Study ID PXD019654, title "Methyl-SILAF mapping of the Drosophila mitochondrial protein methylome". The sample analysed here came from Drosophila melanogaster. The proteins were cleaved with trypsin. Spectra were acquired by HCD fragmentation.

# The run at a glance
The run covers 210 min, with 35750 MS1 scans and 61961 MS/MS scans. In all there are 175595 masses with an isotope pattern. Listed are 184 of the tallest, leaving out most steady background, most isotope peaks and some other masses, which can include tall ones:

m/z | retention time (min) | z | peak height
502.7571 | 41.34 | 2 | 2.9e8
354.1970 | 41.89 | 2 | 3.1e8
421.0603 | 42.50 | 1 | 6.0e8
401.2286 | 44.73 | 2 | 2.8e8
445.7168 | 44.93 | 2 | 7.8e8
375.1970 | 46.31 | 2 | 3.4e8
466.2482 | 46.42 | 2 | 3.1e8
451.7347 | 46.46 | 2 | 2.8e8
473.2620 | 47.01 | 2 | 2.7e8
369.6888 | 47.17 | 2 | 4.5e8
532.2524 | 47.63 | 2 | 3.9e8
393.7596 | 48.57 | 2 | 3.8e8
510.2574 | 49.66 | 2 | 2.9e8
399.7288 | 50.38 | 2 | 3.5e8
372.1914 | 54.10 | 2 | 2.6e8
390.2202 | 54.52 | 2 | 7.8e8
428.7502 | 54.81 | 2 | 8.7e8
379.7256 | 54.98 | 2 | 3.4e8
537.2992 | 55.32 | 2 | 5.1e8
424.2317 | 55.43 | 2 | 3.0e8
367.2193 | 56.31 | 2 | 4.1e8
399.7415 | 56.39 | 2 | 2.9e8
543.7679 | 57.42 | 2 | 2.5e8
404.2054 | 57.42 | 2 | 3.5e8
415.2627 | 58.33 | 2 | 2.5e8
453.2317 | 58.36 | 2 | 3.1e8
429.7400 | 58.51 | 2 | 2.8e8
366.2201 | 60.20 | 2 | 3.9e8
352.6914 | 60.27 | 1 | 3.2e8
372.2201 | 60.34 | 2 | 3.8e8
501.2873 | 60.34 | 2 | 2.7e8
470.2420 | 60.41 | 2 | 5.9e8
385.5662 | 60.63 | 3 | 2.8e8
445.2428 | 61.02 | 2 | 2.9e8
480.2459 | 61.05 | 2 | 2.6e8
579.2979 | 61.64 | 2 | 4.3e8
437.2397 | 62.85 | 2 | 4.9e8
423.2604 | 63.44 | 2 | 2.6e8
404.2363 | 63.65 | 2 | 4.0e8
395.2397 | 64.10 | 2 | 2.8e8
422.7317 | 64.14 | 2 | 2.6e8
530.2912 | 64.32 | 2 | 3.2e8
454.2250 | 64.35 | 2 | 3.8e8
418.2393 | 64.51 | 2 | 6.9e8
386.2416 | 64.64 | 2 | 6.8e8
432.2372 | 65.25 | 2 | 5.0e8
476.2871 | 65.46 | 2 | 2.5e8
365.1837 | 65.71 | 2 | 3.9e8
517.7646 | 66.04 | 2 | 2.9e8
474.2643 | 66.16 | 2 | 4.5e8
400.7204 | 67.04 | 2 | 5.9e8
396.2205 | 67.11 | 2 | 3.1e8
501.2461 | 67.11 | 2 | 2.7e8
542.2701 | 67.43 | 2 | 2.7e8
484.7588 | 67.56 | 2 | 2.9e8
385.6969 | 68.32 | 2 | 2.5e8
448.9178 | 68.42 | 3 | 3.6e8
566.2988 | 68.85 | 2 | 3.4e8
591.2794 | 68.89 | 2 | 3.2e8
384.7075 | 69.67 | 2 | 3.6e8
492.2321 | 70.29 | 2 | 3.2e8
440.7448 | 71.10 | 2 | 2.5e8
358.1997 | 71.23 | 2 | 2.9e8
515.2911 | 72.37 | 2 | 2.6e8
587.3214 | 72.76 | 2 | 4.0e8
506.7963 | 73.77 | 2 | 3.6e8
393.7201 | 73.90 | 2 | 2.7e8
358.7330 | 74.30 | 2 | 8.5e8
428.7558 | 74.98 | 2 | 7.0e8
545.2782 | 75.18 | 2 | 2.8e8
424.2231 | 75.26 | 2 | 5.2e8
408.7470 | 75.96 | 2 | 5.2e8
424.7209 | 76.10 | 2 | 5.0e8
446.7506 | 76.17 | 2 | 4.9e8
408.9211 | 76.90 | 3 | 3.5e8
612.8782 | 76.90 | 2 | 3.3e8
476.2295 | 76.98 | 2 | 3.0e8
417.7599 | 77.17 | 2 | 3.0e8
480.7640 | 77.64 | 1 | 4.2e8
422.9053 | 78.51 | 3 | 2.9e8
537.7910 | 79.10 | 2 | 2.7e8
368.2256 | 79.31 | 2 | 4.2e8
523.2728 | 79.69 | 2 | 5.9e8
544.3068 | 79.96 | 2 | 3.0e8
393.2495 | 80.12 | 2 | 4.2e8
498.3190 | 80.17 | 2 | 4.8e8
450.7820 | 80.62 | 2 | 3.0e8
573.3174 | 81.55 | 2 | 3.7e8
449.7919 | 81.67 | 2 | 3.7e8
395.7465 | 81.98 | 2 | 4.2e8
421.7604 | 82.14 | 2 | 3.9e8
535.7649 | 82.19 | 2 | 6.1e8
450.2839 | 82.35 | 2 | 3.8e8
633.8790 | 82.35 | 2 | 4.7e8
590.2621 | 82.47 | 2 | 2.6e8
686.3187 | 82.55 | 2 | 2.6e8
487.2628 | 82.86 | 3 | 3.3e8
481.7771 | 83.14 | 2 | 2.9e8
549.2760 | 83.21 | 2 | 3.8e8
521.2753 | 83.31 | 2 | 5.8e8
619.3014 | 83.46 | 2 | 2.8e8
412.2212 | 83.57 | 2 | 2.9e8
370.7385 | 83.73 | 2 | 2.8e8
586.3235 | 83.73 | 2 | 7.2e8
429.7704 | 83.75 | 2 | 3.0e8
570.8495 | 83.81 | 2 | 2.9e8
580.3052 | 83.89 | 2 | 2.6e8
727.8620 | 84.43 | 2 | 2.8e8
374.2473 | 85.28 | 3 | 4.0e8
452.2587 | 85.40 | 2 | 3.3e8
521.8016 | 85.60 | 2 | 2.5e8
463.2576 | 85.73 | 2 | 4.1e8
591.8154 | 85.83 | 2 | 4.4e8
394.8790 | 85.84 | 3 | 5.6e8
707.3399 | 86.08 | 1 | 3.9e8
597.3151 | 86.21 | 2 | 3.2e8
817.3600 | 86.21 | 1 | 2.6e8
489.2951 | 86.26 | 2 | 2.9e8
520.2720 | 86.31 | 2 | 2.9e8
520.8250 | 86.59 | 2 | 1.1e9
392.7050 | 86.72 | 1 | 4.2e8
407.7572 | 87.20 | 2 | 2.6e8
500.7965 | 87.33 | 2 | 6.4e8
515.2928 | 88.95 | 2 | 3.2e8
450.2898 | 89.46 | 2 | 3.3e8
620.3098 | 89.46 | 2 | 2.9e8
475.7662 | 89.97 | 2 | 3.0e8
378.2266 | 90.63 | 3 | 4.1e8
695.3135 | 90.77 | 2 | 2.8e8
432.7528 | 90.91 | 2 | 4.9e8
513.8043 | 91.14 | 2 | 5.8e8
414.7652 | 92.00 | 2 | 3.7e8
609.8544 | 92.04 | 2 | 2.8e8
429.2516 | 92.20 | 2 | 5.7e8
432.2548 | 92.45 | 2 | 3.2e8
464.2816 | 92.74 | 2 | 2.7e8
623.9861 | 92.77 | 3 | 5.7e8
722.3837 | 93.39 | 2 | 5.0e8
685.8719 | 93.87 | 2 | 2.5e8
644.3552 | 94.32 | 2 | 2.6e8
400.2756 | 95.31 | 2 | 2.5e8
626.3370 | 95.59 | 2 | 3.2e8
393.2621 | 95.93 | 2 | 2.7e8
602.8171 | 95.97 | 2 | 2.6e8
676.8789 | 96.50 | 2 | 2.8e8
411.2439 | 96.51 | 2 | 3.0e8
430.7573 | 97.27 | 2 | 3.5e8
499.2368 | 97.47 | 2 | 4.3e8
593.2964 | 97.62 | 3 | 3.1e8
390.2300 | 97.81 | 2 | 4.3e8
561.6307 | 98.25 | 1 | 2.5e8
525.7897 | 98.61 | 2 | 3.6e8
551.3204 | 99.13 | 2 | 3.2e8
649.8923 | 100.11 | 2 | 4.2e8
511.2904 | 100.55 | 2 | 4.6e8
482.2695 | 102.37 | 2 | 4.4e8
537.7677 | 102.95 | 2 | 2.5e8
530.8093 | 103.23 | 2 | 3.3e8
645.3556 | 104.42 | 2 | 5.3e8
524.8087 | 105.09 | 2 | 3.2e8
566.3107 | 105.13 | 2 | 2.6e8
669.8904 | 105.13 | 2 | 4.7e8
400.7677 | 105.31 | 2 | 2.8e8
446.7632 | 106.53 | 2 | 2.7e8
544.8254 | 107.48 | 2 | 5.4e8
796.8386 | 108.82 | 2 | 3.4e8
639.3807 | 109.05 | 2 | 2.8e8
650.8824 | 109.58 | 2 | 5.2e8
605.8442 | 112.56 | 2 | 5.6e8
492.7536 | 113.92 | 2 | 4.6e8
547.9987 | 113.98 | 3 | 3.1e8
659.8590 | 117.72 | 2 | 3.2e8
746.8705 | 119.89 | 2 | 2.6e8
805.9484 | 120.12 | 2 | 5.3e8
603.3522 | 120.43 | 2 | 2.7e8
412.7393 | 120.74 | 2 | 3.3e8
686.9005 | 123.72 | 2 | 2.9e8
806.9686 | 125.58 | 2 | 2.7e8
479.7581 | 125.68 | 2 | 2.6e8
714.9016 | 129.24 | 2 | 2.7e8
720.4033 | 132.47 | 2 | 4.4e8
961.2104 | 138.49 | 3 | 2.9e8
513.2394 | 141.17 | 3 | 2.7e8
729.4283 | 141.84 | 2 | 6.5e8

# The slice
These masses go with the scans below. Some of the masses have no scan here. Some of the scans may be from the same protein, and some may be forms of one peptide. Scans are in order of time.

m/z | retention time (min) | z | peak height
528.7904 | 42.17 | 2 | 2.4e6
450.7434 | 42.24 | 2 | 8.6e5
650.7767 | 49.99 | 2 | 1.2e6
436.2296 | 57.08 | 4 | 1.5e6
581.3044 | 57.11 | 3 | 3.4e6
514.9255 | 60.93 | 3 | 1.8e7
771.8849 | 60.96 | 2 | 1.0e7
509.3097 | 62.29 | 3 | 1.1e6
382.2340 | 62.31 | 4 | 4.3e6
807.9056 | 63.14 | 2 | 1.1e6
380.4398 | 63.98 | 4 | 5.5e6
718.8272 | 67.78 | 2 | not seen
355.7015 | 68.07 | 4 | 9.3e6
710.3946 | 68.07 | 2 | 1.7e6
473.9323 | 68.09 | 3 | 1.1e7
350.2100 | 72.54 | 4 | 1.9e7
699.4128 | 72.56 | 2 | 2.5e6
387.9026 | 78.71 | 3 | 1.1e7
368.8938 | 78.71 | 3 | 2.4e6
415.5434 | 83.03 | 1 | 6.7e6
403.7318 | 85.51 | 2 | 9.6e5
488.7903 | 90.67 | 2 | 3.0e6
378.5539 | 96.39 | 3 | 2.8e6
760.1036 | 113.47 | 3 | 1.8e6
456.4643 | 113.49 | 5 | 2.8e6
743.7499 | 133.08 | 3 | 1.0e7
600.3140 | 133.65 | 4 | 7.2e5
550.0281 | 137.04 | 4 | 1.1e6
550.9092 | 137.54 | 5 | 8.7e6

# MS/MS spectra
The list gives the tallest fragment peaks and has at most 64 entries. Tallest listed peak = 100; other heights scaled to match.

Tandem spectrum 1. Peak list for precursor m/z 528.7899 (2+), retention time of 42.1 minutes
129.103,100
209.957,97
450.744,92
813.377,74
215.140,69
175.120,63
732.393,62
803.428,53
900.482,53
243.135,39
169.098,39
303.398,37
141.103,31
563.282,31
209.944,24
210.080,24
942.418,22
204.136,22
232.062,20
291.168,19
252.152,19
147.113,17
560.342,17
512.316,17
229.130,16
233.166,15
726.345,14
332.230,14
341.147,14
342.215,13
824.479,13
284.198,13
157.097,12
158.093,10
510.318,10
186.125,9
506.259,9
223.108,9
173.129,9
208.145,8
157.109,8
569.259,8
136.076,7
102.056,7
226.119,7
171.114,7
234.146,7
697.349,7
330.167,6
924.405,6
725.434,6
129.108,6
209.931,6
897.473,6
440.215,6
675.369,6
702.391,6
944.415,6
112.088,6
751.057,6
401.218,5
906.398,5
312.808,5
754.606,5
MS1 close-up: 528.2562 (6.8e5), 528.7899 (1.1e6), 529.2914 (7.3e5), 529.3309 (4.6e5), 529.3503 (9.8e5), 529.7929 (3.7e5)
Peak assignments: 129.103 -> a(2), 450.744 -> y(9)^2+, 732.393 -> y(7), 803.428 -> y(8), 900.482 -> y(9), 204.136 -> y(2), 147.113 -> y(1), 560.342 -> y(5), 332.230 -> y(3), 341.147 -> int(PAGD), 157.097 -> b(2), 186.125 -> y(2)-H2O, 569.259 -> int(PAGDVE), 102.056 -> immonium E, 226.119 -> int(PAG), 440.215 -> int(PAGDV), 675.369 -> y(6)
Interpretation: GVPAGDVEKGK (high, 99%)
Further peaks fit a co-eluting peptide: IESYGSQSGK (2+, m/z 528.26): 243.135 -> b(2), 291.168 -> y(3), 330.167 -> b(3), 506.259 -> y(5), 563.282 -> y(6), 726.345 -> y(7), 813.377 -> y(8), 942.418 -> y(9)

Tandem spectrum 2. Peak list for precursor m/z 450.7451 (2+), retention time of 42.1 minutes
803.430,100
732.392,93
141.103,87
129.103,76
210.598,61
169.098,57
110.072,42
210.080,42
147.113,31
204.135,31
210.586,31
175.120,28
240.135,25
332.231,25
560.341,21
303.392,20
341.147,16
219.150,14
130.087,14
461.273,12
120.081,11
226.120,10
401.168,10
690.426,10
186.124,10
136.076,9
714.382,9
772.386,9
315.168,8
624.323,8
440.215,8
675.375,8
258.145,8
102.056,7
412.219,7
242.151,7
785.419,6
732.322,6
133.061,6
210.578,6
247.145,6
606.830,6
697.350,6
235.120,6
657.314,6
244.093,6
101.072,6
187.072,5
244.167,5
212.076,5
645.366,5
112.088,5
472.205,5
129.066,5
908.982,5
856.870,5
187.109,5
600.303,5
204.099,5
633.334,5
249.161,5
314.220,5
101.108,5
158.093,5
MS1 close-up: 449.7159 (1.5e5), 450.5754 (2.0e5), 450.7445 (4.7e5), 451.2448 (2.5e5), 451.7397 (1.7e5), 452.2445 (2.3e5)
Against scan 1, the neutral mass is about 156.09 Da lighter. Shared peaks include that scan's y(1), y(2), y(3), y(5), y(6), y(7) and y(8).
Peak assignments: 803.430 -> y(8), 732.392 -> y(7), 141.103 -> a(2), 129.103 -> y(1)-H2O, 169.098 -> b(2), 147.113 -> y(1), 204.135 -> y(2), 240.135 -> int(EK-H2O), 332.231 -> y(3), 560.341 -> y(5), 341.147 -> b(4), 130.087 -> y(1)-NH3, 461.273 -> y(4), 226.120 -> b(3), 401.168 -> int(GDVE), 186.124 -> y(2)-H2O, 714.382 -> y(7)-H2O, 315.168 -> int(EKG), 440.215 -> b(5), 675.375 -> y(6), 258.145 -> int(EK), 102.056 -> immonium E, 412.219 -> a(5), 785.419 -> y(8)-H2O, 697.350 -> b(7), 244.093 -> int(AGD), 101.072 -> int(AG-CO), 129.066 -> int(AG), 187.109 -> y(2)-NH3, 314.220 -> y(3)-H2O, 101.108 -> immonium K
Interpretation: PAGDVEKGK (high, 99%)

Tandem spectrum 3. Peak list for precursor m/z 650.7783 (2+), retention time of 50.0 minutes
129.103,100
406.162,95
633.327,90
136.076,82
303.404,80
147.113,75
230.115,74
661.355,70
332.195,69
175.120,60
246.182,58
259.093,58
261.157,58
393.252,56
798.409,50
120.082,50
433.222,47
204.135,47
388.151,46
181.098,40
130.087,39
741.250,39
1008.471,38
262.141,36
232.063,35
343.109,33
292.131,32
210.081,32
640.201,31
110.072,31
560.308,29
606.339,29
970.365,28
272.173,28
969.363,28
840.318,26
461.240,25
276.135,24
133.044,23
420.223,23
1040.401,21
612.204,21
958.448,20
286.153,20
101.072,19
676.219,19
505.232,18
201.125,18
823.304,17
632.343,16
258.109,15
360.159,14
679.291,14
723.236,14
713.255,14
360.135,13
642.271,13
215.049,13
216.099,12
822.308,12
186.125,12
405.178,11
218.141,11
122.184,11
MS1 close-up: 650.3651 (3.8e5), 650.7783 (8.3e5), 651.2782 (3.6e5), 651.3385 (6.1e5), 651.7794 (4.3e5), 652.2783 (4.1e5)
Peak assignments: 129.103 -> y(1)-H2O, 147.113 -> y(1), 661.355 -> y(7), 332.195 -> y(4), 261.157 -> y(3), 798.409 -> y(8), 204.135 -> y(2), 130.087 -> y(1)-NH3, 741.250 -> b(6), 343.109 -> b(3), 640.201 -> b(5), 110.072 -> immonium H, 560.308 -> y(6), 970.365 -> b(8) M+1, 969.363 -> b(8), 840.318 -> b(7), 461.240 -> y(5), 133.044 -> immonium C(cam), 1040.401 -> b(9), 612.204 -> a(5), 958.448 -> y(9), 101.072 -> immonium Q, 258.109 -> int(EAG), 723.236 -> b(6)-H2O, 713.255 -> a(6), 360.135 -> int(AQC(cam)), 642.271 -> prec-NH3^2+, 215.049 -> b(2), 822.308 -> b(7)-H2O, 186.125 -> y(2)-H2O
Interpretation: C(pyrocam)AQC(cam)HTVEAGGK (medium, 75%); or anything else (very low, 25%)

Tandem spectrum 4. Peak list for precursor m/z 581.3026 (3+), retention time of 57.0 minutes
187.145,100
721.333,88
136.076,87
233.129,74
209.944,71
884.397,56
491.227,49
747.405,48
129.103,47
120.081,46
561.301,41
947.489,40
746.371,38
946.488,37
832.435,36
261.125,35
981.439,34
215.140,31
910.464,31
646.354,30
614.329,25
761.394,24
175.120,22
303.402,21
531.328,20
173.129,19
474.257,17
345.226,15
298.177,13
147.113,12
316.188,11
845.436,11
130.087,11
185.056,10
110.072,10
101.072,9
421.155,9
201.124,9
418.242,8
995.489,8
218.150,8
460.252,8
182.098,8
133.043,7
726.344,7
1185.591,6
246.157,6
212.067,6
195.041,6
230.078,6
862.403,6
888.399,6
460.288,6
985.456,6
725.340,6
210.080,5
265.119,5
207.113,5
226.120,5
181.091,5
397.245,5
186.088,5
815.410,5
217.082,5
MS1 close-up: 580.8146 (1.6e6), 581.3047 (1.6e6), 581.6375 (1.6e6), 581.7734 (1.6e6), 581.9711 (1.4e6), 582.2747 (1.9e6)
Peak assignments: 136.076 -> immonium Y, 747.405 -> y(7), 129.103 -> y(1)-H2O, 120.081 -> immonium F, 832.435 -> b(9), 910.464 -> y(8), 646.354 -> y(6), 614.329 -> b(7), 761.394 -> b(8), 531.328 -> y(5), 147.113 -> y(1), 130.087 -> y(1)-NH3, 101.072 -> immonium Q, 201.124 -> y(2)-NH3, 995.489 -> b(10), 218.150 -> y(2), 1185.591 -> y(11), 460.288 -> y(4), 815.410 -> b(9)-NH3
Interpretation: KTGQAAGFAYTDANKAK (high, 99%)

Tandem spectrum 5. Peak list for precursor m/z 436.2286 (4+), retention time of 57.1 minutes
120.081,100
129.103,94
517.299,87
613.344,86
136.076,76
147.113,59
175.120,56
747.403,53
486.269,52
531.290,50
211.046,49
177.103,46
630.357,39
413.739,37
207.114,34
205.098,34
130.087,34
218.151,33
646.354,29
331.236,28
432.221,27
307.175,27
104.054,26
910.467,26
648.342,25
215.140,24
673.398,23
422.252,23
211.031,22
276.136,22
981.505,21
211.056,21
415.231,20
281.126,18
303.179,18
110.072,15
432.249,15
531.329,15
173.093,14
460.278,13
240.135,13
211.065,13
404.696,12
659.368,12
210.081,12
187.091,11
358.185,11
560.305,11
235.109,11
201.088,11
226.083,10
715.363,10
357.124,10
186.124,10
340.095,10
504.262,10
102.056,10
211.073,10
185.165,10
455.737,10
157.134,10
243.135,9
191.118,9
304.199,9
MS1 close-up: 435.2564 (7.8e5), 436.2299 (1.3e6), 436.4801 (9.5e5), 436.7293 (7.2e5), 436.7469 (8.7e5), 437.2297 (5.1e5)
Same neutral mass as scan 4, in a different charge state and at about the same time. Shared peaks include that scan's y(1), y(2), y(5), y(6), y(7) and y(8).
Peak assignments: 120.081 -> immonium F, 129.103 -> y(1)-H2O, 136.076 -> immonium Y, 147.113 -> y(1), 747.403 -> y(7), 486.269 -> b(5), 130.087 -> y(1)-NH3, 218.151 -> y(2), 646.354 -> y(6), 910.467 -> y(8), 276.136 -> int(AGF), 981.505 -> y(9), 415.231 -> b(4), 531.329 -> y(5), 455.737 -> y(8)^2+
Interpretation: KTGQAAGFAYTDANKAK (high, 99%)

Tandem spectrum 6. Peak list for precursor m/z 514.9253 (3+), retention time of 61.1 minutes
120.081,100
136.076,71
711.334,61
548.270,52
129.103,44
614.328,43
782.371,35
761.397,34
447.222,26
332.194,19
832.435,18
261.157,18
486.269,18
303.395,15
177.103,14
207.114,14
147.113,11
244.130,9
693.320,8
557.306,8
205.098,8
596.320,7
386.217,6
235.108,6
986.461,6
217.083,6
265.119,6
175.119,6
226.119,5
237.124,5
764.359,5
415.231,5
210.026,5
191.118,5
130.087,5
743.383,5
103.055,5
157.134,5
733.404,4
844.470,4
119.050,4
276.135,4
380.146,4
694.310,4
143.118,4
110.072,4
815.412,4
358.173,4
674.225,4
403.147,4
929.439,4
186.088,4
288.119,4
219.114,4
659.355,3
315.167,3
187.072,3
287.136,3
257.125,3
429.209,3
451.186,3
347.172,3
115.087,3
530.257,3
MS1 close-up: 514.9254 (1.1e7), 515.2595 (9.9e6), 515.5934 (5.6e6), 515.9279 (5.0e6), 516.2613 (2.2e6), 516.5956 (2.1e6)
Against scan 5, the neutral mass is about 199.13 Da lighter. Shared peaks include that scan's b(4), b(5) and y(1). Shifted by that mass: scan 5's y(5) to 332.194 (y(3) here), y(6) to 447.222 (y(4) here), y(7) to 548.270 (y(5) here), y(8) to 711.334 (y(6) here), y(9) to 782.371 (y(7) here).
Peak assignments: 120.081 -> immonium F, 136.076 -> immonium Y, 711.334 -> y(6), 548.270 -> y(5), 129.103 -> y(1)-H2O, 614.328 -> b(7), 782.371 -> y(7), 761.397 -> b(8), 447.222 -> y(4), 332.194 -> y(3), 832.435 -> b(9), 261.157 -> y(2), 486.269 -> b(5), 177.103 -> int(GF-CO), 207.114 -> int(AY-CO), 147.113 -> y(1), 244.130 -> y(2)-NH3, 693.320 -> y(6)-H2O, 557.306 -> b(6), 205.098 -> int(GF), 596.320 -> b(7)-H2O, 235.108 -> int(AY), 986.461 -> y(9), 217.083 -> int(TD), 265.119 -> int(YT), 237.124 -> int(YT-CO), 764.359 -> y(7)-H2O, 415.231 -> b(4), 191.118 -> int(FA-CO), 130.087 -> y(1)-NH3, 743.383 -> b(8)-H2O, 733.404 -> a(8), 276.135 -> int(AGF), 380.146 -> int(YTD), 694.310 -> y(6)-NH3, 815.412 -> b(9)-NH3, 358.173 -> int(TGQA), 929.439 -> y(8), 186.088 -> int(GQ), 288.119 -> int(TDA), 219.114 -> int(FA), 315.167 -> y(3)-NH3, 187.072 -> int(DA), 287.136 -> int(TGQ), 257.125 -> int(GQA), 429.209 -> y(4)-H2O, 451.186 -> int(AYTD), 347.172 -> int(AAGF), 530.257 -> y(5)-H2O
Interpretation: KTGQAAGFAYTDANK (high, 99%)

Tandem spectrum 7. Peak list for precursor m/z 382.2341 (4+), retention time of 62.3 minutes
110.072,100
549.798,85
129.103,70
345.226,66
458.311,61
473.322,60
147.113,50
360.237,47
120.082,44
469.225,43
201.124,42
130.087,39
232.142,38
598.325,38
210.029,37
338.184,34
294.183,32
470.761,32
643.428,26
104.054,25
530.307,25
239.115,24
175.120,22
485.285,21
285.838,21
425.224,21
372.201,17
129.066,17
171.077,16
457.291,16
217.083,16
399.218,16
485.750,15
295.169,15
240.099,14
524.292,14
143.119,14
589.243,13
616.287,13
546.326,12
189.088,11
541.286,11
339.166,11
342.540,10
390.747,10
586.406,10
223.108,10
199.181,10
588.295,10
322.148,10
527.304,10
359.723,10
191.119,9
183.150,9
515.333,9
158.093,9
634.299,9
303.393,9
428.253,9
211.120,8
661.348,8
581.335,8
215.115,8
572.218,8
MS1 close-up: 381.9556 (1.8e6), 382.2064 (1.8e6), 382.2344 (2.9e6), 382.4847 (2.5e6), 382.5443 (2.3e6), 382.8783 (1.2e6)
Peak assignments: 110.072 -> immonium H, 129.103 -> y(1)-H2O, 473.322 -> y(4), 147.113 -> y(1), 360.237 -> y(3), 130.087 -> y(1)-NH3, 470.761 -> b(9)^2+, 643.428 -> y(6), 295.169 -> b(8)^3+, 390.747 -> y(7)^2+, 586.406 -> y(5), 527.304 -> b(10)^2+
Interpretation: HKVGPNLHGLIGRK (fairly high, 90%)

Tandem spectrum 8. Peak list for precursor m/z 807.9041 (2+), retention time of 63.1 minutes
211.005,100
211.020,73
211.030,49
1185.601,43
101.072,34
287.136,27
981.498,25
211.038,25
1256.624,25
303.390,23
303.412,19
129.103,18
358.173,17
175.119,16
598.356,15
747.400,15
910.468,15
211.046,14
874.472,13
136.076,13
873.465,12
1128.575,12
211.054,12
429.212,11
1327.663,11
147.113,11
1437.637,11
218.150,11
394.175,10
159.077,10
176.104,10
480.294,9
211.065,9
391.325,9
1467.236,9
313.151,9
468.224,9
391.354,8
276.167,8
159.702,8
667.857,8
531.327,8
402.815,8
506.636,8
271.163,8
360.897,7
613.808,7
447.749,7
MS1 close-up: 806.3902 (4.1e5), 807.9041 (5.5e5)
Peak assignments: 1185.601 -> y(11), 101.072 -> immonium Q, 287.136 -> b(3), 981.498 -> y(9), 1256.624 -> y(12), 129.103 -> y(1)-H2O, 358.173 -> b(4), 747.400 -> y(7), 910.468 -> y(8), 136.076 -> immonium Y, 1128.575 -> y(10), 429.212 -> b(5), 1327.663 -> y(13), 147.113 -> y(1), 218.150 -> y(2), 159.077 -> b(2), 468.224 -> b(6)-H2O, 531.327 -> y(5)
Interpretation: TGQAAGFAYTDANKAK as its M+1 isotope (high, 99%)

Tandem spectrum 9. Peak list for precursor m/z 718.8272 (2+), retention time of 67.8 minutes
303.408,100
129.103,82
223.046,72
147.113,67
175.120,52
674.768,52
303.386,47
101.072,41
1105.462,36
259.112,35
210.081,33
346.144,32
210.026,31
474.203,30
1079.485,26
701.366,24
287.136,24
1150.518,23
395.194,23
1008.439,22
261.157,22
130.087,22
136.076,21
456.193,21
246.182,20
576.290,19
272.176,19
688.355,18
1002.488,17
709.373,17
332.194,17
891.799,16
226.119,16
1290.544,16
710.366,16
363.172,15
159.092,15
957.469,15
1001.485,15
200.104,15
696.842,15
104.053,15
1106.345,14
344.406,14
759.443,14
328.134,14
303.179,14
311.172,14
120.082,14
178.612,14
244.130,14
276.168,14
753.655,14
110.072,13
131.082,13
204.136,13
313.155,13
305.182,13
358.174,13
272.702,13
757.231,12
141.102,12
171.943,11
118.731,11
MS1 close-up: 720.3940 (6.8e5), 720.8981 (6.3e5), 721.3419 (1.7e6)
Peak assignments: 129.103 -> y(1)-H2O, 147.113 -> y(1), 101.072 -> immonium Q, 1105.462 -> b(11), 1079.485 -> y(10), 287.136 -> b(3), 1150.518 -> y(11), 1008.439 -> y(9), 261.157 -> y(2), 130.087 -> y(1)-NH3, 136.076 -> immonium Y, 332.194 -> y(3), 1290.544 -> b(13), 200.104 -> int(AAG), 120.082 -> immonium F, 244.130 -> y(2)-NH3, 131.082 -> a(2), 358.174 -> b(4)
Interpretation: TGQAAGFAYTDANK with a sodium ion in place of a proton (+21.982 Da); the site is not settled (low, 40%); or anything else (low, 60%)

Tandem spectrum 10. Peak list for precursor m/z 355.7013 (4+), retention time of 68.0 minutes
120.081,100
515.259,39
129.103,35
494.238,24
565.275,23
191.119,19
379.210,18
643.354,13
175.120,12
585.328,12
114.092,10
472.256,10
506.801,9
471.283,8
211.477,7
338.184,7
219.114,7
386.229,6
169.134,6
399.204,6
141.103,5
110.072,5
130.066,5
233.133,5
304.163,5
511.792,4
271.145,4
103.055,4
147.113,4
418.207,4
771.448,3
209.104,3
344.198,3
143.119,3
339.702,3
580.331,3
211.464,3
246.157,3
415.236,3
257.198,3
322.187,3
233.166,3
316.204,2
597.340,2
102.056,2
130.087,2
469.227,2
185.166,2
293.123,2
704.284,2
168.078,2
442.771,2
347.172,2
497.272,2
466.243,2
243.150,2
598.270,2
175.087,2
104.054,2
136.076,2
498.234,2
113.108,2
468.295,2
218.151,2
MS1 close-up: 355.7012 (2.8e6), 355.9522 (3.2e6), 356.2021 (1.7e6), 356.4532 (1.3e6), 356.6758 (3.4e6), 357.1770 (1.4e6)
Peak assignments: 120.081 -> immonium F, 515.259 -> y(4), 191.119 -> int(FA-CO), 643.354 -> y(5), 175.120 -> y(1), 472.256 -> b(5)-CH4SO, 506.801 -> y(9)^2+, 471.283 -> y(8)^2+, 219.114 -> int(FA), 386.229 -> y(6)^2+, 233.133 -> a(2), 304.163 -> y(2), 418.207 -> y(3), 771.448 -> y(6), 344.198 -> b(3)-CH4SO, 339.702 -> prec-CH4SO^4+, 580.331 -> y(10)^2+, 415.236 -> b(4)-CH4SO, 257.198 -> int(KK), 102.056 -> immonium E, 442.771 -> y(7)^2+, 104.054 -> immonium M, 498.234 -> y(4)-NH3, 468.295 -> int(KKPN)
Interpretation: M(ox)IFAGLKKPNER (high, 99%)

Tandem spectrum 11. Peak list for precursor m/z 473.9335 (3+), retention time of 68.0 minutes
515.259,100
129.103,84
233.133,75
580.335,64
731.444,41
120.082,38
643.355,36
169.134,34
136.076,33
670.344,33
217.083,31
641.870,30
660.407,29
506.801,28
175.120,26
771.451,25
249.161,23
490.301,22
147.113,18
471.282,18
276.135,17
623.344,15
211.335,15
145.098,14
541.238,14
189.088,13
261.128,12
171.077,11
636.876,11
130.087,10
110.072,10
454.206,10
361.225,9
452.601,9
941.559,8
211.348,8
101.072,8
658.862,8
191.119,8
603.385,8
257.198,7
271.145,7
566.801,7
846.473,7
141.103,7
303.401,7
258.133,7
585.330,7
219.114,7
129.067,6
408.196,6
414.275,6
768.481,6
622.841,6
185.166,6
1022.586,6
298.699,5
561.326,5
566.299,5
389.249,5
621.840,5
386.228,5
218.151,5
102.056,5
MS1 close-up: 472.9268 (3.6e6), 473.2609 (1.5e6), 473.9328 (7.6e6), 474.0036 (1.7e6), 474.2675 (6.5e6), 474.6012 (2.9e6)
The same neutral mass as scan 10, in a different charge state and at about the same time. The peaks in common include scan 10's y(1), y(4), y(5), y(6), y(6)^2+, y(8)^2+, y(9)^2+ and y(10)^2+.
Peak assignments: 515.259 -> y(4), 233.133 -> a(2), 580.335 -> y(10)^2+, 120.082 -> immonium F, 643.355 -> y(5), 506.801 -> y(9)^2+, 175.120 -> y(1), 771.451 -> y(6), 471.282 -> y(8)^2+, 276.135 -> int(FAG), 623.344 -> b(11)^2+, 261.128 -> b(2), 636.876 -> y(11)^2+, 452.601 -> prec-CH4SO^3+, 941.559 -> y(8), 101.072 -> int(AG-CO), 191.119 -> int(FA-CO), 257.198 -> int(KK), 258.133 -> y(4)^2+, 219.114 -> int(FA), 129.067 -> int(AG), 408.196 -> b(3), 386.228 -> y(6)^2+, 102.056 -> immonium E
Interpretation: M(ox)IFAGLKKPNER (high, 99%)
Further peaks fit a co-eluting peptide: TDAGLTITR (2+, m/z 474.26): 217.083 -> b(2), 389.249 -> y(3), 490.301 -> y(4), 603.385 -> y(5), 660.407 -> y(6), 731.444 -> y(7), 846.473 -> y(8)

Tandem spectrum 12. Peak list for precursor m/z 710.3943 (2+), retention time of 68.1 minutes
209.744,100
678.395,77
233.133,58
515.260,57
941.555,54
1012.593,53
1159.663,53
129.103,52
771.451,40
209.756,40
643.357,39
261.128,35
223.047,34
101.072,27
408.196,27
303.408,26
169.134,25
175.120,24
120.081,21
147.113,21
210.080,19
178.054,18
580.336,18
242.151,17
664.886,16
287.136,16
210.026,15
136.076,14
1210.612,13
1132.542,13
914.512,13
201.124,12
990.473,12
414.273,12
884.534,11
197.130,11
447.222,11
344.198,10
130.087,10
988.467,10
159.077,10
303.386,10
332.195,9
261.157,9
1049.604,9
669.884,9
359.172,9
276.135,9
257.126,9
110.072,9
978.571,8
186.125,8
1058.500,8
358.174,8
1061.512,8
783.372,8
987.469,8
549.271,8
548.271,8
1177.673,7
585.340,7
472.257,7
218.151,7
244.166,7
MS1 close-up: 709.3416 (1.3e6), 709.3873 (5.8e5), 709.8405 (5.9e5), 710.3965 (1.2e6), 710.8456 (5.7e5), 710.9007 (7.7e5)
Same neutral mass as scan 10, in a different charge state and at about the same time. The peaks in common include scan 10's y(1), y(4), y(5), y(6) and y(10)^2+.
Peak assignments: 678.395 -> prec-CH4SO^2+, 233.133 -> a(2), 515.260 -> y(4), 941.555 -> y(8), 1012.593 -> y(9), 1159.663 -> y(10), 771.451 -> y(6), 643.357 -> y(5), 261.128 -> b(2), 408.196 -> b(3), 175.120 -> y(1), 120.081 -> immonium F, 580.336 -> y(10)^2+, 242.151 -> int(AGL), 287.136 -> y(2)-NH3, 884.534 -> y(7), 197.130 -> b(2)-CH4SO, 344.198 -> b(3)-CH4SO, 276.135 -> int(FAG), 585.340 -> b(6)-CH4SO, 472.257 -> b(5)-CH4SO
Interpretation: M(ox)IFAGLKKPNER (high, 99%)

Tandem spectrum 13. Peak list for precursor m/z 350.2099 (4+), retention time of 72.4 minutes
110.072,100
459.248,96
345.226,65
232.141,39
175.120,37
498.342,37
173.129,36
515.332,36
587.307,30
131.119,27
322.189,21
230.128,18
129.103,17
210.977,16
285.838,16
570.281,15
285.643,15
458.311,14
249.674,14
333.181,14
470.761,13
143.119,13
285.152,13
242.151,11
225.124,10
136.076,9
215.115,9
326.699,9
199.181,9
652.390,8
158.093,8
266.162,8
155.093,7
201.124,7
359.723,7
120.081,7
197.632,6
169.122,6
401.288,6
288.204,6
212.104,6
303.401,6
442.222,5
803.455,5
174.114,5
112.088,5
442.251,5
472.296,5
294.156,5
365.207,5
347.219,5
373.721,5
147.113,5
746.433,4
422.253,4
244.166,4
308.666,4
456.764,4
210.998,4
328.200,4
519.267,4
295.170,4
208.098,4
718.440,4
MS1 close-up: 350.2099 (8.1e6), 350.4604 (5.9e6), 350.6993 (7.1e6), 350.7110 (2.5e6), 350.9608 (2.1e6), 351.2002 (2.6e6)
Relative to scan 7, the neutral mass is about 128.10 Da lighter. Shared peaks include scan 7's b(8)^3+ and b(9)^2+. Shifted by that mass, divided by the ion's charge: that scan's y(3) to 232.141 (y(2) here), y(4) to 345.226 (y(3) here), y(5) to 458.311 (y(4) here), y(6) to 515.332 (y(5) here), y(7)^2+ to 326.699 (y(6)^2+ here).
Peak assignments: 110.072 -> immonium H, 345.226 -> y(3), 232.141 -> y(2), 175.120 -> y(1), 515.332 -> y(5), 458.311 -> y(4), 470.761 -> b(9)^2+, 215.115 -> y(2)-NH3, 326.699 -> y(6)^2+, 652.390 -> y(6), 158.093 -> y(1)-NH3, 266.162 -> b(2), 212.104 -> int(PN), 174.114 -> b(3)-H2O^2+, 112.088 -> immonium R-NH3, 442.251 -> b(8)^2+, 365.207 -> b(7)-NH3^2+, 347.219 -> b(3)-H2O, 373.721 -> b(7)^2+, 746.433 -> b(7), 422.253 -> b(4), 308.666 -> b(6)-NH3^2+, 328.200 -> y(3)-NH3, 519.267 -> int(PNLHG), 295.170 -> b(8)^3+, 718.440 -> a(7)
Interpretation: HKVGPNLHGLIGR (high, 99%)

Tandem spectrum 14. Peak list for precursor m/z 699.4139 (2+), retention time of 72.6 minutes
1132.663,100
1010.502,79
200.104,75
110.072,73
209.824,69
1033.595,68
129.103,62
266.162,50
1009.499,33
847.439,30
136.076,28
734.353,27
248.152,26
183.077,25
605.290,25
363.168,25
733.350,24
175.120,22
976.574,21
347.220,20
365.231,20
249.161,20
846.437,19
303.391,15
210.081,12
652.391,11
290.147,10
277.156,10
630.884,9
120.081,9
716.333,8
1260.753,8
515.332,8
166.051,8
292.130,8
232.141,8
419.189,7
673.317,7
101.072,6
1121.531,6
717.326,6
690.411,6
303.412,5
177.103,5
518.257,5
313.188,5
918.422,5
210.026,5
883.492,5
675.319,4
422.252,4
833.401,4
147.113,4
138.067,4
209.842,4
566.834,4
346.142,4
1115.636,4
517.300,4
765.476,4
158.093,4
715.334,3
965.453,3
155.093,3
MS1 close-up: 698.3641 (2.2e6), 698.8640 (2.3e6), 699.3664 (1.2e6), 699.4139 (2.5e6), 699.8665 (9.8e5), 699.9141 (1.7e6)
Same neutral mass as scan 13, at another charge and at about the same time. Recurring here: scan 13's b(2), b(4), y(1), y(2), y(5) and y(6).
Peak assignments: 1132.663 -> y(11), 110.072 -> immonium H, 1033.595 -> y(10), 266.162 -> b(2), 248.152 -> b(2)-H2O, 175.120 -> y(1), 976.574 -> y(9), 347.220 -> b(3)-H2O, 365.231 -> b(3), 652.391 -> y(6), 630.884 -> y(12)^2+, 1260.753 -> y(12), 515.332 -> y(5), 232.141 -> y(2), 690.411 -> prec-H2O^2+, 883.492 -> b(8), 422.252 -> b(4), 566.834 -> y(11)^2+, 1115.636 -> y(11)-NH3, 517.300 -> y(10)^2+, 765.476 -> y(7), 158.093 -> y(1)-NH3
Interpretation: HKVGPNLHGLIGR (high, 99%)

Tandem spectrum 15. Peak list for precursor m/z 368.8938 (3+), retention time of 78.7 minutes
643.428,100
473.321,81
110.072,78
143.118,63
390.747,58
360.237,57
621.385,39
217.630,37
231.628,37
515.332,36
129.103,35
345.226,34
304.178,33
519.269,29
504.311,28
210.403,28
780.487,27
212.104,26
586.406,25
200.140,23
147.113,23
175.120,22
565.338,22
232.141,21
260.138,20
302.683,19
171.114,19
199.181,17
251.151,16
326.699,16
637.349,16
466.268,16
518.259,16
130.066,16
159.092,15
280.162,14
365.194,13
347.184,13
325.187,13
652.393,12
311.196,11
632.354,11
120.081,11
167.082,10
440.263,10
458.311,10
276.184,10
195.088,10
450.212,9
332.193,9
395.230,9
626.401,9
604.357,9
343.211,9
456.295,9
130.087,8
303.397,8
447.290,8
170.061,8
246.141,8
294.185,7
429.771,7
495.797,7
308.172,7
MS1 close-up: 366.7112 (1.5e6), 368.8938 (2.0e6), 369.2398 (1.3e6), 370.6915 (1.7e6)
Relative to scan 7, the neutral mass is about 421.25 Da lighter. The peaks in common include scan 7's y(1), y(3), y(4), y(5), y(6) and y(7)^2+. Moved by the same mass, divided by the ion's charge: scan 7's b(9)^2+ to 260.138 (b(5)^2+ here).
Peak assignments: 643.428 -> y(6), 473.321 -> y(4), 110.072 -> immonium H, 143.118 -> int(GL-CO), 390.747 -> y(7)^2+, 360.237 -> y(3), 231.628 -> b(4)^2+, 129.103 -> y(1)-H2O, 519.269 -> b(5), 504.311 -> y(9)^2+, 780.487 -> y(7), 212.104 -> b(2), 586.406 -> y(5), 147.113 -> y(1), 260.138 -> b(5)^2+, 171.114 -> int(GL), 251.151 -> int(LH), 365.194 -> int(NLH), 325.187 -> b(3), 632.354 -> b(6), 195.088 -> int(HG), 626.401 -> y(6)-NH3, 604.357 -> a(6), 343.211 -> y(3)-NH3, 456.295 -> y(4)-NH3, 130.087 -> y(1)-NH3, 447.290 -> y(8)^2+, 495.797 -> y(9)-NH3^2+, 308.172 -> int(LHG)
Interpretation: PNLHGLIGRK (high, 99%)

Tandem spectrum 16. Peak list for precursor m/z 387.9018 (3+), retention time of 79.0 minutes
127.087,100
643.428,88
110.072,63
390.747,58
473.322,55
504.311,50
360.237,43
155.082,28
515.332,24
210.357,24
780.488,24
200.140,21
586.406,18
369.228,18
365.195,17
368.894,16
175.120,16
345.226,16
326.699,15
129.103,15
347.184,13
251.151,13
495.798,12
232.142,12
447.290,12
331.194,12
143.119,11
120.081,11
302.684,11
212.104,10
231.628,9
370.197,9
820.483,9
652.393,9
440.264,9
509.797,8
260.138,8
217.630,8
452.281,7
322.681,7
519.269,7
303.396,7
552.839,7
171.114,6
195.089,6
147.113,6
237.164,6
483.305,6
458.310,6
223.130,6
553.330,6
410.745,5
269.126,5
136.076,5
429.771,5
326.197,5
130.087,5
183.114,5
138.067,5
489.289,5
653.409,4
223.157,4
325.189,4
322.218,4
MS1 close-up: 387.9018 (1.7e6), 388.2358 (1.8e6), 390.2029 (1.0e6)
Relative to scan 15, the neutral mass is about 57.02 Da heavier. The peaks in common include scan 15's y(3), y(4), y(5), y(6), y(7), y(7)^2+, y(8)^2+ and y(9)^2+. Shifted by that mass, divided by the ion's charge: that scan's b(2) to 269.126 (b(3) here), b(4)^2+ to 260.138 (b(5)^2+ here).
Peak assignments: 127.087 -> a(2), 643.428 -> y(6), 110.072 -> immonium H, 390.747 -> y(7)^2+, 473.322 -> y(4), 504.311 -> y(9)^2+, 360.237 -> y(3), 155.082 -> b(2), 780.488 -> y(7), 586.406 -> y(5), 369.228 -> y(10)^3+ M+1, 365.195 -> int(NLH), 368.894 -> y(10)^3+, 129.103 -> y(1)-H2O, 251.151 -> int(LH), 495.798 -> y(9)-NH3^2+, 447.290 -> y(8)^2+, 143.119 -> int(GL-CO), 212.104 -> int(PN), 260.138 -> b(5)^2+, 519.269 -> b(5), 552.839 -> y(10)^2+, 171.114 -> int(GL), 195.089 -> int(HG), 147.113 -> y(1), 237.164 -> y(4)^2+, 269.126 -> b(3), 130.087 -> y(1)-NH3, 223.157 -> int(LH-CO), 325.189 -> int(PNL), 322.218 -> y(6)^2+
Interpretation: GPNLHGLIGRK (high, 99%)

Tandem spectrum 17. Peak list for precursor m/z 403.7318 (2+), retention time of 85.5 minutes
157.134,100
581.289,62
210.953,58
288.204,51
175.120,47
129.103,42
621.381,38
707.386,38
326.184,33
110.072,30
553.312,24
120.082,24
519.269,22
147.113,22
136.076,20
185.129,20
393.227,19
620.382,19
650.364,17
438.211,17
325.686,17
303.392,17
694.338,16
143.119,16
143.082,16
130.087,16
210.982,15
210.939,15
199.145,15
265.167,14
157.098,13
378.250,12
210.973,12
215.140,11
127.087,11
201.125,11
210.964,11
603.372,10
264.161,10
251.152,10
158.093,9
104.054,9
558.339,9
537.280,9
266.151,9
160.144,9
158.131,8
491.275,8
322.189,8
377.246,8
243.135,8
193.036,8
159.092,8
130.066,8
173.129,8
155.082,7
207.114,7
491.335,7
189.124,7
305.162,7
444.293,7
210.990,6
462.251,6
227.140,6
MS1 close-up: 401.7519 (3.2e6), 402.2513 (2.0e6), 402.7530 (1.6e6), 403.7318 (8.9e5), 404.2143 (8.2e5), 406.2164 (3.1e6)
Peak assignments: 129.103 -> a(2), 707.386 -> y(7), 326.184 -> y(3), 110.072 -> immonium H, 553.312 -> y(5), 650.364 -> y(6), 325.686 -> y(6)^2+, 157.098 -> b(2), 189.124 -> y(2)
Interpretation: VGPNLHGL (high, 98%)

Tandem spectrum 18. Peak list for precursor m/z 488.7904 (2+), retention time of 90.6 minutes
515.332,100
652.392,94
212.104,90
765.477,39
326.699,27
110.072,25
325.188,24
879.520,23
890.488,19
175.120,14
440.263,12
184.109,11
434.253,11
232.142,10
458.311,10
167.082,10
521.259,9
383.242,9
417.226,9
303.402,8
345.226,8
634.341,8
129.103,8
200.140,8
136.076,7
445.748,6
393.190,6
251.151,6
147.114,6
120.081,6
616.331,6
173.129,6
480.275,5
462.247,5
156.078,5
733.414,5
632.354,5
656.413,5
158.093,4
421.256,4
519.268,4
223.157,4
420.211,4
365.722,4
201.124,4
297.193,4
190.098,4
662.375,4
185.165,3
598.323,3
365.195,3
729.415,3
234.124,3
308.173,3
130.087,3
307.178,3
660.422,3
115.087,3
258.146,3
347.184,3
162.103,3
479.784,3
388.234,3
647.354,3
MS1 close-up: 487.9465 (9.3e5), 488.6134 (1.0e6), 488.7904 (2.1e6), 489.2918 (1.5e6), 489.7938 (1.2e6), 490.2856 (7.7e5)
Relative to scan 15, this peptide measures about 128.09 Da lighter. The peaks in common include scan 15's b(2), b(3), b(5) and b(6). Moved by the same mass: scan 15's y(3) to 232.142 (y(2) here), y(4) to 345.226 (y(3) here), y(5) to 458.311 (y(4) here), y(6) to 515.332 (y(5) here), y(7) to 652.392 (y(6) here).
Peak assignments: 515.332 -> y(5), 652.392 -> y(6), 212.104 -> b(2), 765.477 -> y(7), 326.699 -> y(6)^2+, 110.072 -> immonium H, 325.188 -> b(3), 879.520 -> y(8), 175.120 -> y(1), 440.263 -> y(8)^2+, 184.109 -> a(2), 434.253 -> a(4), 232.142 -> y(2), 458.311 -> y(4), 383.242 -> y(7)^2+, 345.226 -> y(3), 251.151 -> int(LH), 480.275 -> prec-NH3^2+, 462.247 -> b(4), 632.354 -> b(6), 158.093 -> y(1)-NH3, 421.256 -> int(LHGL), 519.268 -> b(5), 223.157 -> int(LH-CO), 297.193 -> a(3), 365.195 -> int(NLH), 308.173 -> int(LHG), 307.178 -> b(3)-H2O, 479.784 -> prec-H2O^2+
Interpretation: PNLHGLIGR (high, 99%)

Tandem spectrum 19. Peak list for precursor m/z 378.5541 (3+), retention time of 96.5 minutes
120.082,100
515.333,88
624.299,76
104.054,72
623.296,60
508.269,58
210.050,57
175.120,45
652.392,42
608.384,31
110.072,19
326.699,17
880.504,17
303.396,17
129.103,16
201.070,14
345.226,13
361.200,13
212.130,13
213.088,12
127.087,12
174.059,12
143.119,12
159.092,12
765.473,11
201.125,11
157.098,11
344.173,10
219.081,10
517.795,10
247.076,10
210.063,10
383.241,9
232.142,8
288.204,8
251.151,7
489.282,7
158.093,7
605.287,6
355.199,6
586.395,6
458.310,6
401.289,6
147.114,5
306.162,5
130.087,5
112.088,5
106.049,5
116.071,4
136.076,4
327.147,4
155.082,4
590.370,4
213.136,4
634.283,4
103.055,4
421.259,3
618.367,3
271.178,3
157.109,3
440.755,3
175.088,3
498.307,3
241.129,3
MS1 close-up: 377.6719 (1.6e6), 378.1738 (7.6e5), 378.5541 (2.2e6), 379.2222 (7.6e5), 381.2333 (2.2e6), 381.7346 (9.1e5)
Relative to scan 18, this peptide measures about 157.07 Da heavier. Recurring here: that scan's y(2), y(3), y(4), y(5), y(6), y(6)^2+, y(7) and y(7)^2+.
Peak assignments: 515.333 -> y(5), 175.120 -> y(1), 652.392 -> y(6), 110.072 -> immonium H, 326.699 -> y(6)^2+, 880.504 -> y(8), 129.103 -> a(2), 345.226 -> y(3), 765.473 -> y(7), 157.098 -> b(2), 517.795 -> y(10)^2+, 383.241 -> y(7)^2+, 232.142 -> y(2), 489.282 -> y(9)^2+, 158.093 -> y(1)-NH3, 458.310 -> y(4), 112.088 -> immonium R-NH3, 421.259 -> int(LHGL), 157.109 -> y(1)-H2O, 440.755 -> y(8)^2+, 498.307 -> y(5)-NH3
Interpretation: VGPN(deam)LHGLIGR (high, 99%)

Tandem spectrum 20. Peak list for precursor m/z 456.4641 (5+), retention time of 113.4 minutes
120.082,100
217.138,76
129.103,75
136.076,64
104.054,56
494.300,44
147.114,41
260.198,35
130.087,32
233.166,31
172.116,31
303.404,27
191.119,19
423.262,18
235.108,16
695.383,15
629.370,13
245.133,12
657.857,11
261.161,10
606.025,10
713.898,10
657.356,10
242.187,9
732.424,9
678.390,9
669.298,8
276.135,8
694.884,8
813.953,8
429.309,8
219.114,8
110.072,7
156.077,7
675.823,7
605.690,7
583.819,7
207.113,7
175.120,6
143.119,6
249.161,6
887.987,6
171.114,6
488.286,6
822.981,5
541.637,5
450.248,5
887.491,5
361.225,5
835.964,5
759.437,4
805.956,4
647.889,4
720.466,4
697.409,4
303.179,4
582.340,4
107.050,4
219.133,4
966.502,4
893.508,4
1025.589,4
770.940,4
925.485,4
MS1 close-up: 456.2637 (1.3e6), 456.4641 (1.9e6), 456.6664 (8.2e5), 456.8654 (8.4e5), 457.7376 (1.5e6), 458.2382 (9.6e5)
Peak assignments: 120.082 -> immonium F, 217.138 -> a(2), 129.103 -> y(1)-H2O, 136.076 -> immonium Y, 104.054 -> immonium M, 494.300 -> y(4), 147.114 -> y(1), 260.198 -> y(2), 130.087 -> y(1)-NH3, 233.166 -> int(IF-CO), 191.119 -> int(FA-CO), 423.262 -> y(3), 235.108 -> int(AY), 695.383 -> y(12)^2+ M+1, 629.370 -> y(17)^3+, 245.133 -> b(2), 261.161 -> int(IF), 606.025 -> y(16)^3+ M+1, 242.187 -> y(2)-H2O, 678.390 -> y(18)^3+, 669.298 -> int(PNERGD), 276.135 -> int(FAG), 694.884 -> y(12)^2+, 219.114 -> int(FA), 605.690 -> y(16)^3+, 207.113 -> int(AY-CO), 143.119 -> int(GL-CO), 171.114 -> int(GL), 822.981 -> y(14)^2+, 835.964 -> b(15)^2+, 720.466 -> y(6)
Interpretation: MIFAGLKKPNERGDLIAYLK as its M+1 isotope (high, 99%)

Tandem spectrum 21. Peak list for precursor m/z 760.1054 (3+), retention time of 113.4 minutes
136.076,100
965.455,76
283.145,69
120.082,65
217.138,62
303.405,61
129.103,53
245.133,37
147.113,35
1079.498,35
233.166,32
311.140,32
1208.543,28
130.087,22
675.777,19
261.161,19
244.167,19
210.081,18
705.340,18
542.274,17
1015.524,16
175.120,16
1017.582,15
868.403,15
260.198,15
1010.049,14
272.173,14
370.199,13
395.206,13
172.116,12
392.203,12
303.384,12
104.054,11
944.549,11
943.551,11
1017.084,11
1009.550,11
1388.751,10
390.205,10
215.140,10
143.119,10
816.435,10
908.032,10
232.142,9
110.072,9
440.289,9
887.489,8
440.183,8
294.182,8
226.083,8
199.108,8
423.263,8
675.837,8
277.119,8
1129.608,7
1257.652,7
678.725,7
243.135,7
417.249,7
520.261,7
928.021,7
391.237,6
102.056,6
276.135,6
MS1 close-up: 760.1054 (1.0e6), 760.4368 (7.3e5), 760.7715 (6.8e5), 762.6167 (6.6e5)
Peak assignments: 136.076 -> immonium Y, 120.082 -> immonium F, 217.138 -> a(2), 129.103 -> y(1)-H2O, 245.133 -> b(2), 147.113 -> y(1), 130.087 -> y(1)-NH3, 1017.582 -> y(18)^2+ M+1, 260.198 -> y(2), 1010.049 -> b(18)^2+ M+1, 392.203 -> b(3), 104.054 -> immonium M, 943.551 -> y(17)^2+, 1017.084 -> y(18)^2+, 1009.550 -> b(18)^2+, 1388.751 -> y(12), 908.032 -> y(16)^2+, 423.263 -> y(3), 520.261 -> b(5), 928.021 -> b(17)^2+, 102.056 -> immonium E, 276.135 -> int(FAG)
Interpretation: MIFAGLKKPNERGDLIAYLK as its M+1 isotope (fairly high, 90%)

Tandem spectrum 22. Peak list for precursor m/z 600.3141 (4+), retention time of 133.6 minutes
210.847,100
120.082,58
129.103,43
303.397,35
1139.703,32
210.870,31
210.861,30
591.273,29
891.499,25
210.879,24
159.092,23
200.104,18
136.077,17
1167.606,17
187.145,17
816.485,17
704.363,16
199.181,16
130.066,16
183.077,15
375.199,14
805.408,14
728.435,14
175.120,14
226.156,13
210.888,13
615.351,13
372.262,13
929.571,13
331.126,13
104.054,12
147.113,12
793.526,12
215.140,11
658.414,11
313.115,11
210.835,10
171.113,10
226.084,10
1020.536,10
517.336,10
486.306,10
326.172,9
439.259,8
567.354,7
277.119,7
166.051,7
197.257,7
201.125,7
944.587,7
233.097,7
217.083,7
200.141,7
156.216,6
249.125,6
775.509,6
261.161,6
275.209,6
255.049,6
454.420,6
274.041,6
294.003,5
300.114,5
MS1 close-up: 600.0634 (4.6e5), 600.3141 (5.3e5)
Peak assignments: 120.082 -> immonium F, 129.103 -> y(1)-H2O, 891.499 -> y(7), 159.092 -> immonium W, 136.077 -> immonium Y, 1167.606 -> y(9), 728.435 -> y(6), 615.351 -> y(5), 372.262 -> y(3), 147.113 -> y(1), 1020.536 -> y(8), 486.306 -> y(4), 200.141 -> b(2), 275.209 -> y(2)
Interpretation: AKGITWNEDTLFEYLENPKK as its M+2 isotope (high, 98%)

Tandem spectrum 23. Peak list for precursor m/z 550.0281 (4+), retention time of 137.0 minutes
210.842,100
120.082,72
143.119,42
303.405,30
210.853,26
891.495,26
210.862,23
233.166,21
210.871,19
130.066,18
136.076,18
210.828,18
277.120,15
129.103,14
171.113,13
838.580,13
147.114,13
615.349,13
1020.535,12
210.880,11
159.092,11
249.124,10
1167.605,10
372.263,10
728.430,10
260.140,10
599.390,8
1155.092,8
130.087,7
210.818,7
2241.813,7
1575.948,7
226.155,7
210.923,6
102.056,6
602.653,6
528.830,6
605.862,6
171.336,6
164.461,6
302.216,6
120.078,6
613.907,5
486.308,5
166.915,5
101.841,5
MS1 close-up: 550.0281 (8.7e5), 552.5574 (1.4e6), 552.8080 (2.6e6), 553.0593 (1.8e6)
Peak assignments: 120.082 -> immonium F, 143.119 -> a(2), 891.495 -> y(7), 136.076 -> immonium Y, 129.103 -> y(1)-H2O, 171.113 -> b(2), 147.114 -> y(1), 615.349 -> y(5), 1020.535 -> y(8), 159.092 -> immonium W, 1167.605 -> y(9), 372.263 -> y(3), 728.430 -> y(6), 130.087 -> y(1)-NH3, 102.056 -> immonium E, 486.308 -> y(4)
Interpretation: GITWNEDTLFEYLENPKK (high, 99%)

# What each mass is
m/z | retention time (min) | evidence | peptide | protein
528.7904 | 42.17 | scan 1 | GVPAGDVEKGK | Cyt-c-p
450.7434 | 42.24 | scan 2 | PAGDVEKGK | Cyt-c-p
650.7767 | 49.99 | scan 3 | C(pyrocam)AQC(cam)HTVEAGGK (uncertain) | Cyt-c-p, if the peptide is right
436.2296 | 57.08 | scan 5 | KTGQAAGFAYTDANKAK | Cyt-c-p
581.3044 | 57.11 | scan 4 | KTGQAAGFAYTDANKAK | Cyt-c-p
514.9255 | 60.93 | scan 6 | KTGQAAGFAYTDANK | Cyt-c-p
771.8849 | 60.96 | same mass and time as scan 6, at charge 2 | KTGQAAGFAYTDANK | Cyt-c-p
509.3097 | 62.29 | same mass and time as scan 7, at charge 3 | HKVGPNLHGLIGRK | Cyt-c-p
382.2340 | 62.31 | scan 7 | HKVGPNLHGLIGRK | Cyt-c-p
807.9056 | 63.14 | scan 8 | TGQAAGFAYTDANKAK as its M+1 isotope | Cyt-c-p
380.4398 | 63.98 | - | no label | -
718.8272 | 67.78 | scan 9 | TGQAAGFAYTDANK plus a sodium ion in place of a proton (+21.982 Da), site not determined (only a guess) | Cyt-c-p, if the peptide is right
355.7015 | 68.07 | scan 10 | M(ox)IFAGLKKPNER | Cyt-c-p
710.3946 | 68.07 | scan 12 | M(ox)IFAGLKKPNER | Cyt-c-p
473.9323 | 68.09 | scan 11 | M(ox)IFAGLKKPNER | Cyt-c-p
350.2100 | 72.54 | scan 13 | HKVGPNLHGLIGR | Cyt-c-p
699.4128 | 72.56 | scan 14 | HKVGPNLHGLIGR | Cyt-c-p
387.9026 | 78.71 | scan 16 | GPNLHGLIGRK | Cyt-c-p
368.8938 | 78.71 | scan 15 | PNLHGLIGRK | Cyt-c-p
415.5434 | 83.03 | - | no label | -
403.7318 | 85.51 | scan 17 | VGPNLHGL | Cyt-c-p
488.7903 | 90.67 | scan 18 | PNLHGLIGR | Cyt-c-p
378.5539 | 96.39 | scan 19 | VGPN(deam)LHGLIGR | Cyt-c-p
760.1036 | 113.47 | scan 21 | MIFAGLKKPNERGDLIAYLK as its M+1 isotope | Cyt-c-p
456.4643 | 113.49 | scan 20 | MIFAGLKKPNERGDLIAYLK as its M+1 isotope | Cyt-c-p
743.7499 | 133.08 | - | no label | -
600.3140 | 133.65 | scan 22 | AKGITWNEDTLFEYLENPKK as its M+2 isotope | Cyt-c-p
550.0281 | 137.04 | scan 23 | GITWNEDTLFEYLENPKK | Cyt-c-p
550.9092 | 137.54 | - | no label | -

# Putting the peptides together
- Scans 1, 2, 4, 5, 6, 7, 8, 10, 11, 12, 13, 14, 15, 16, 17, 18, 19, 20, 21, 22 and 23: 16 peptides of Cytochrome c-2 (Cyt-c-p, P84029). These scans cover residues 2-12, 31-78 and 85-104 of its 108 residues. Scans 3 and 9 may belong here too.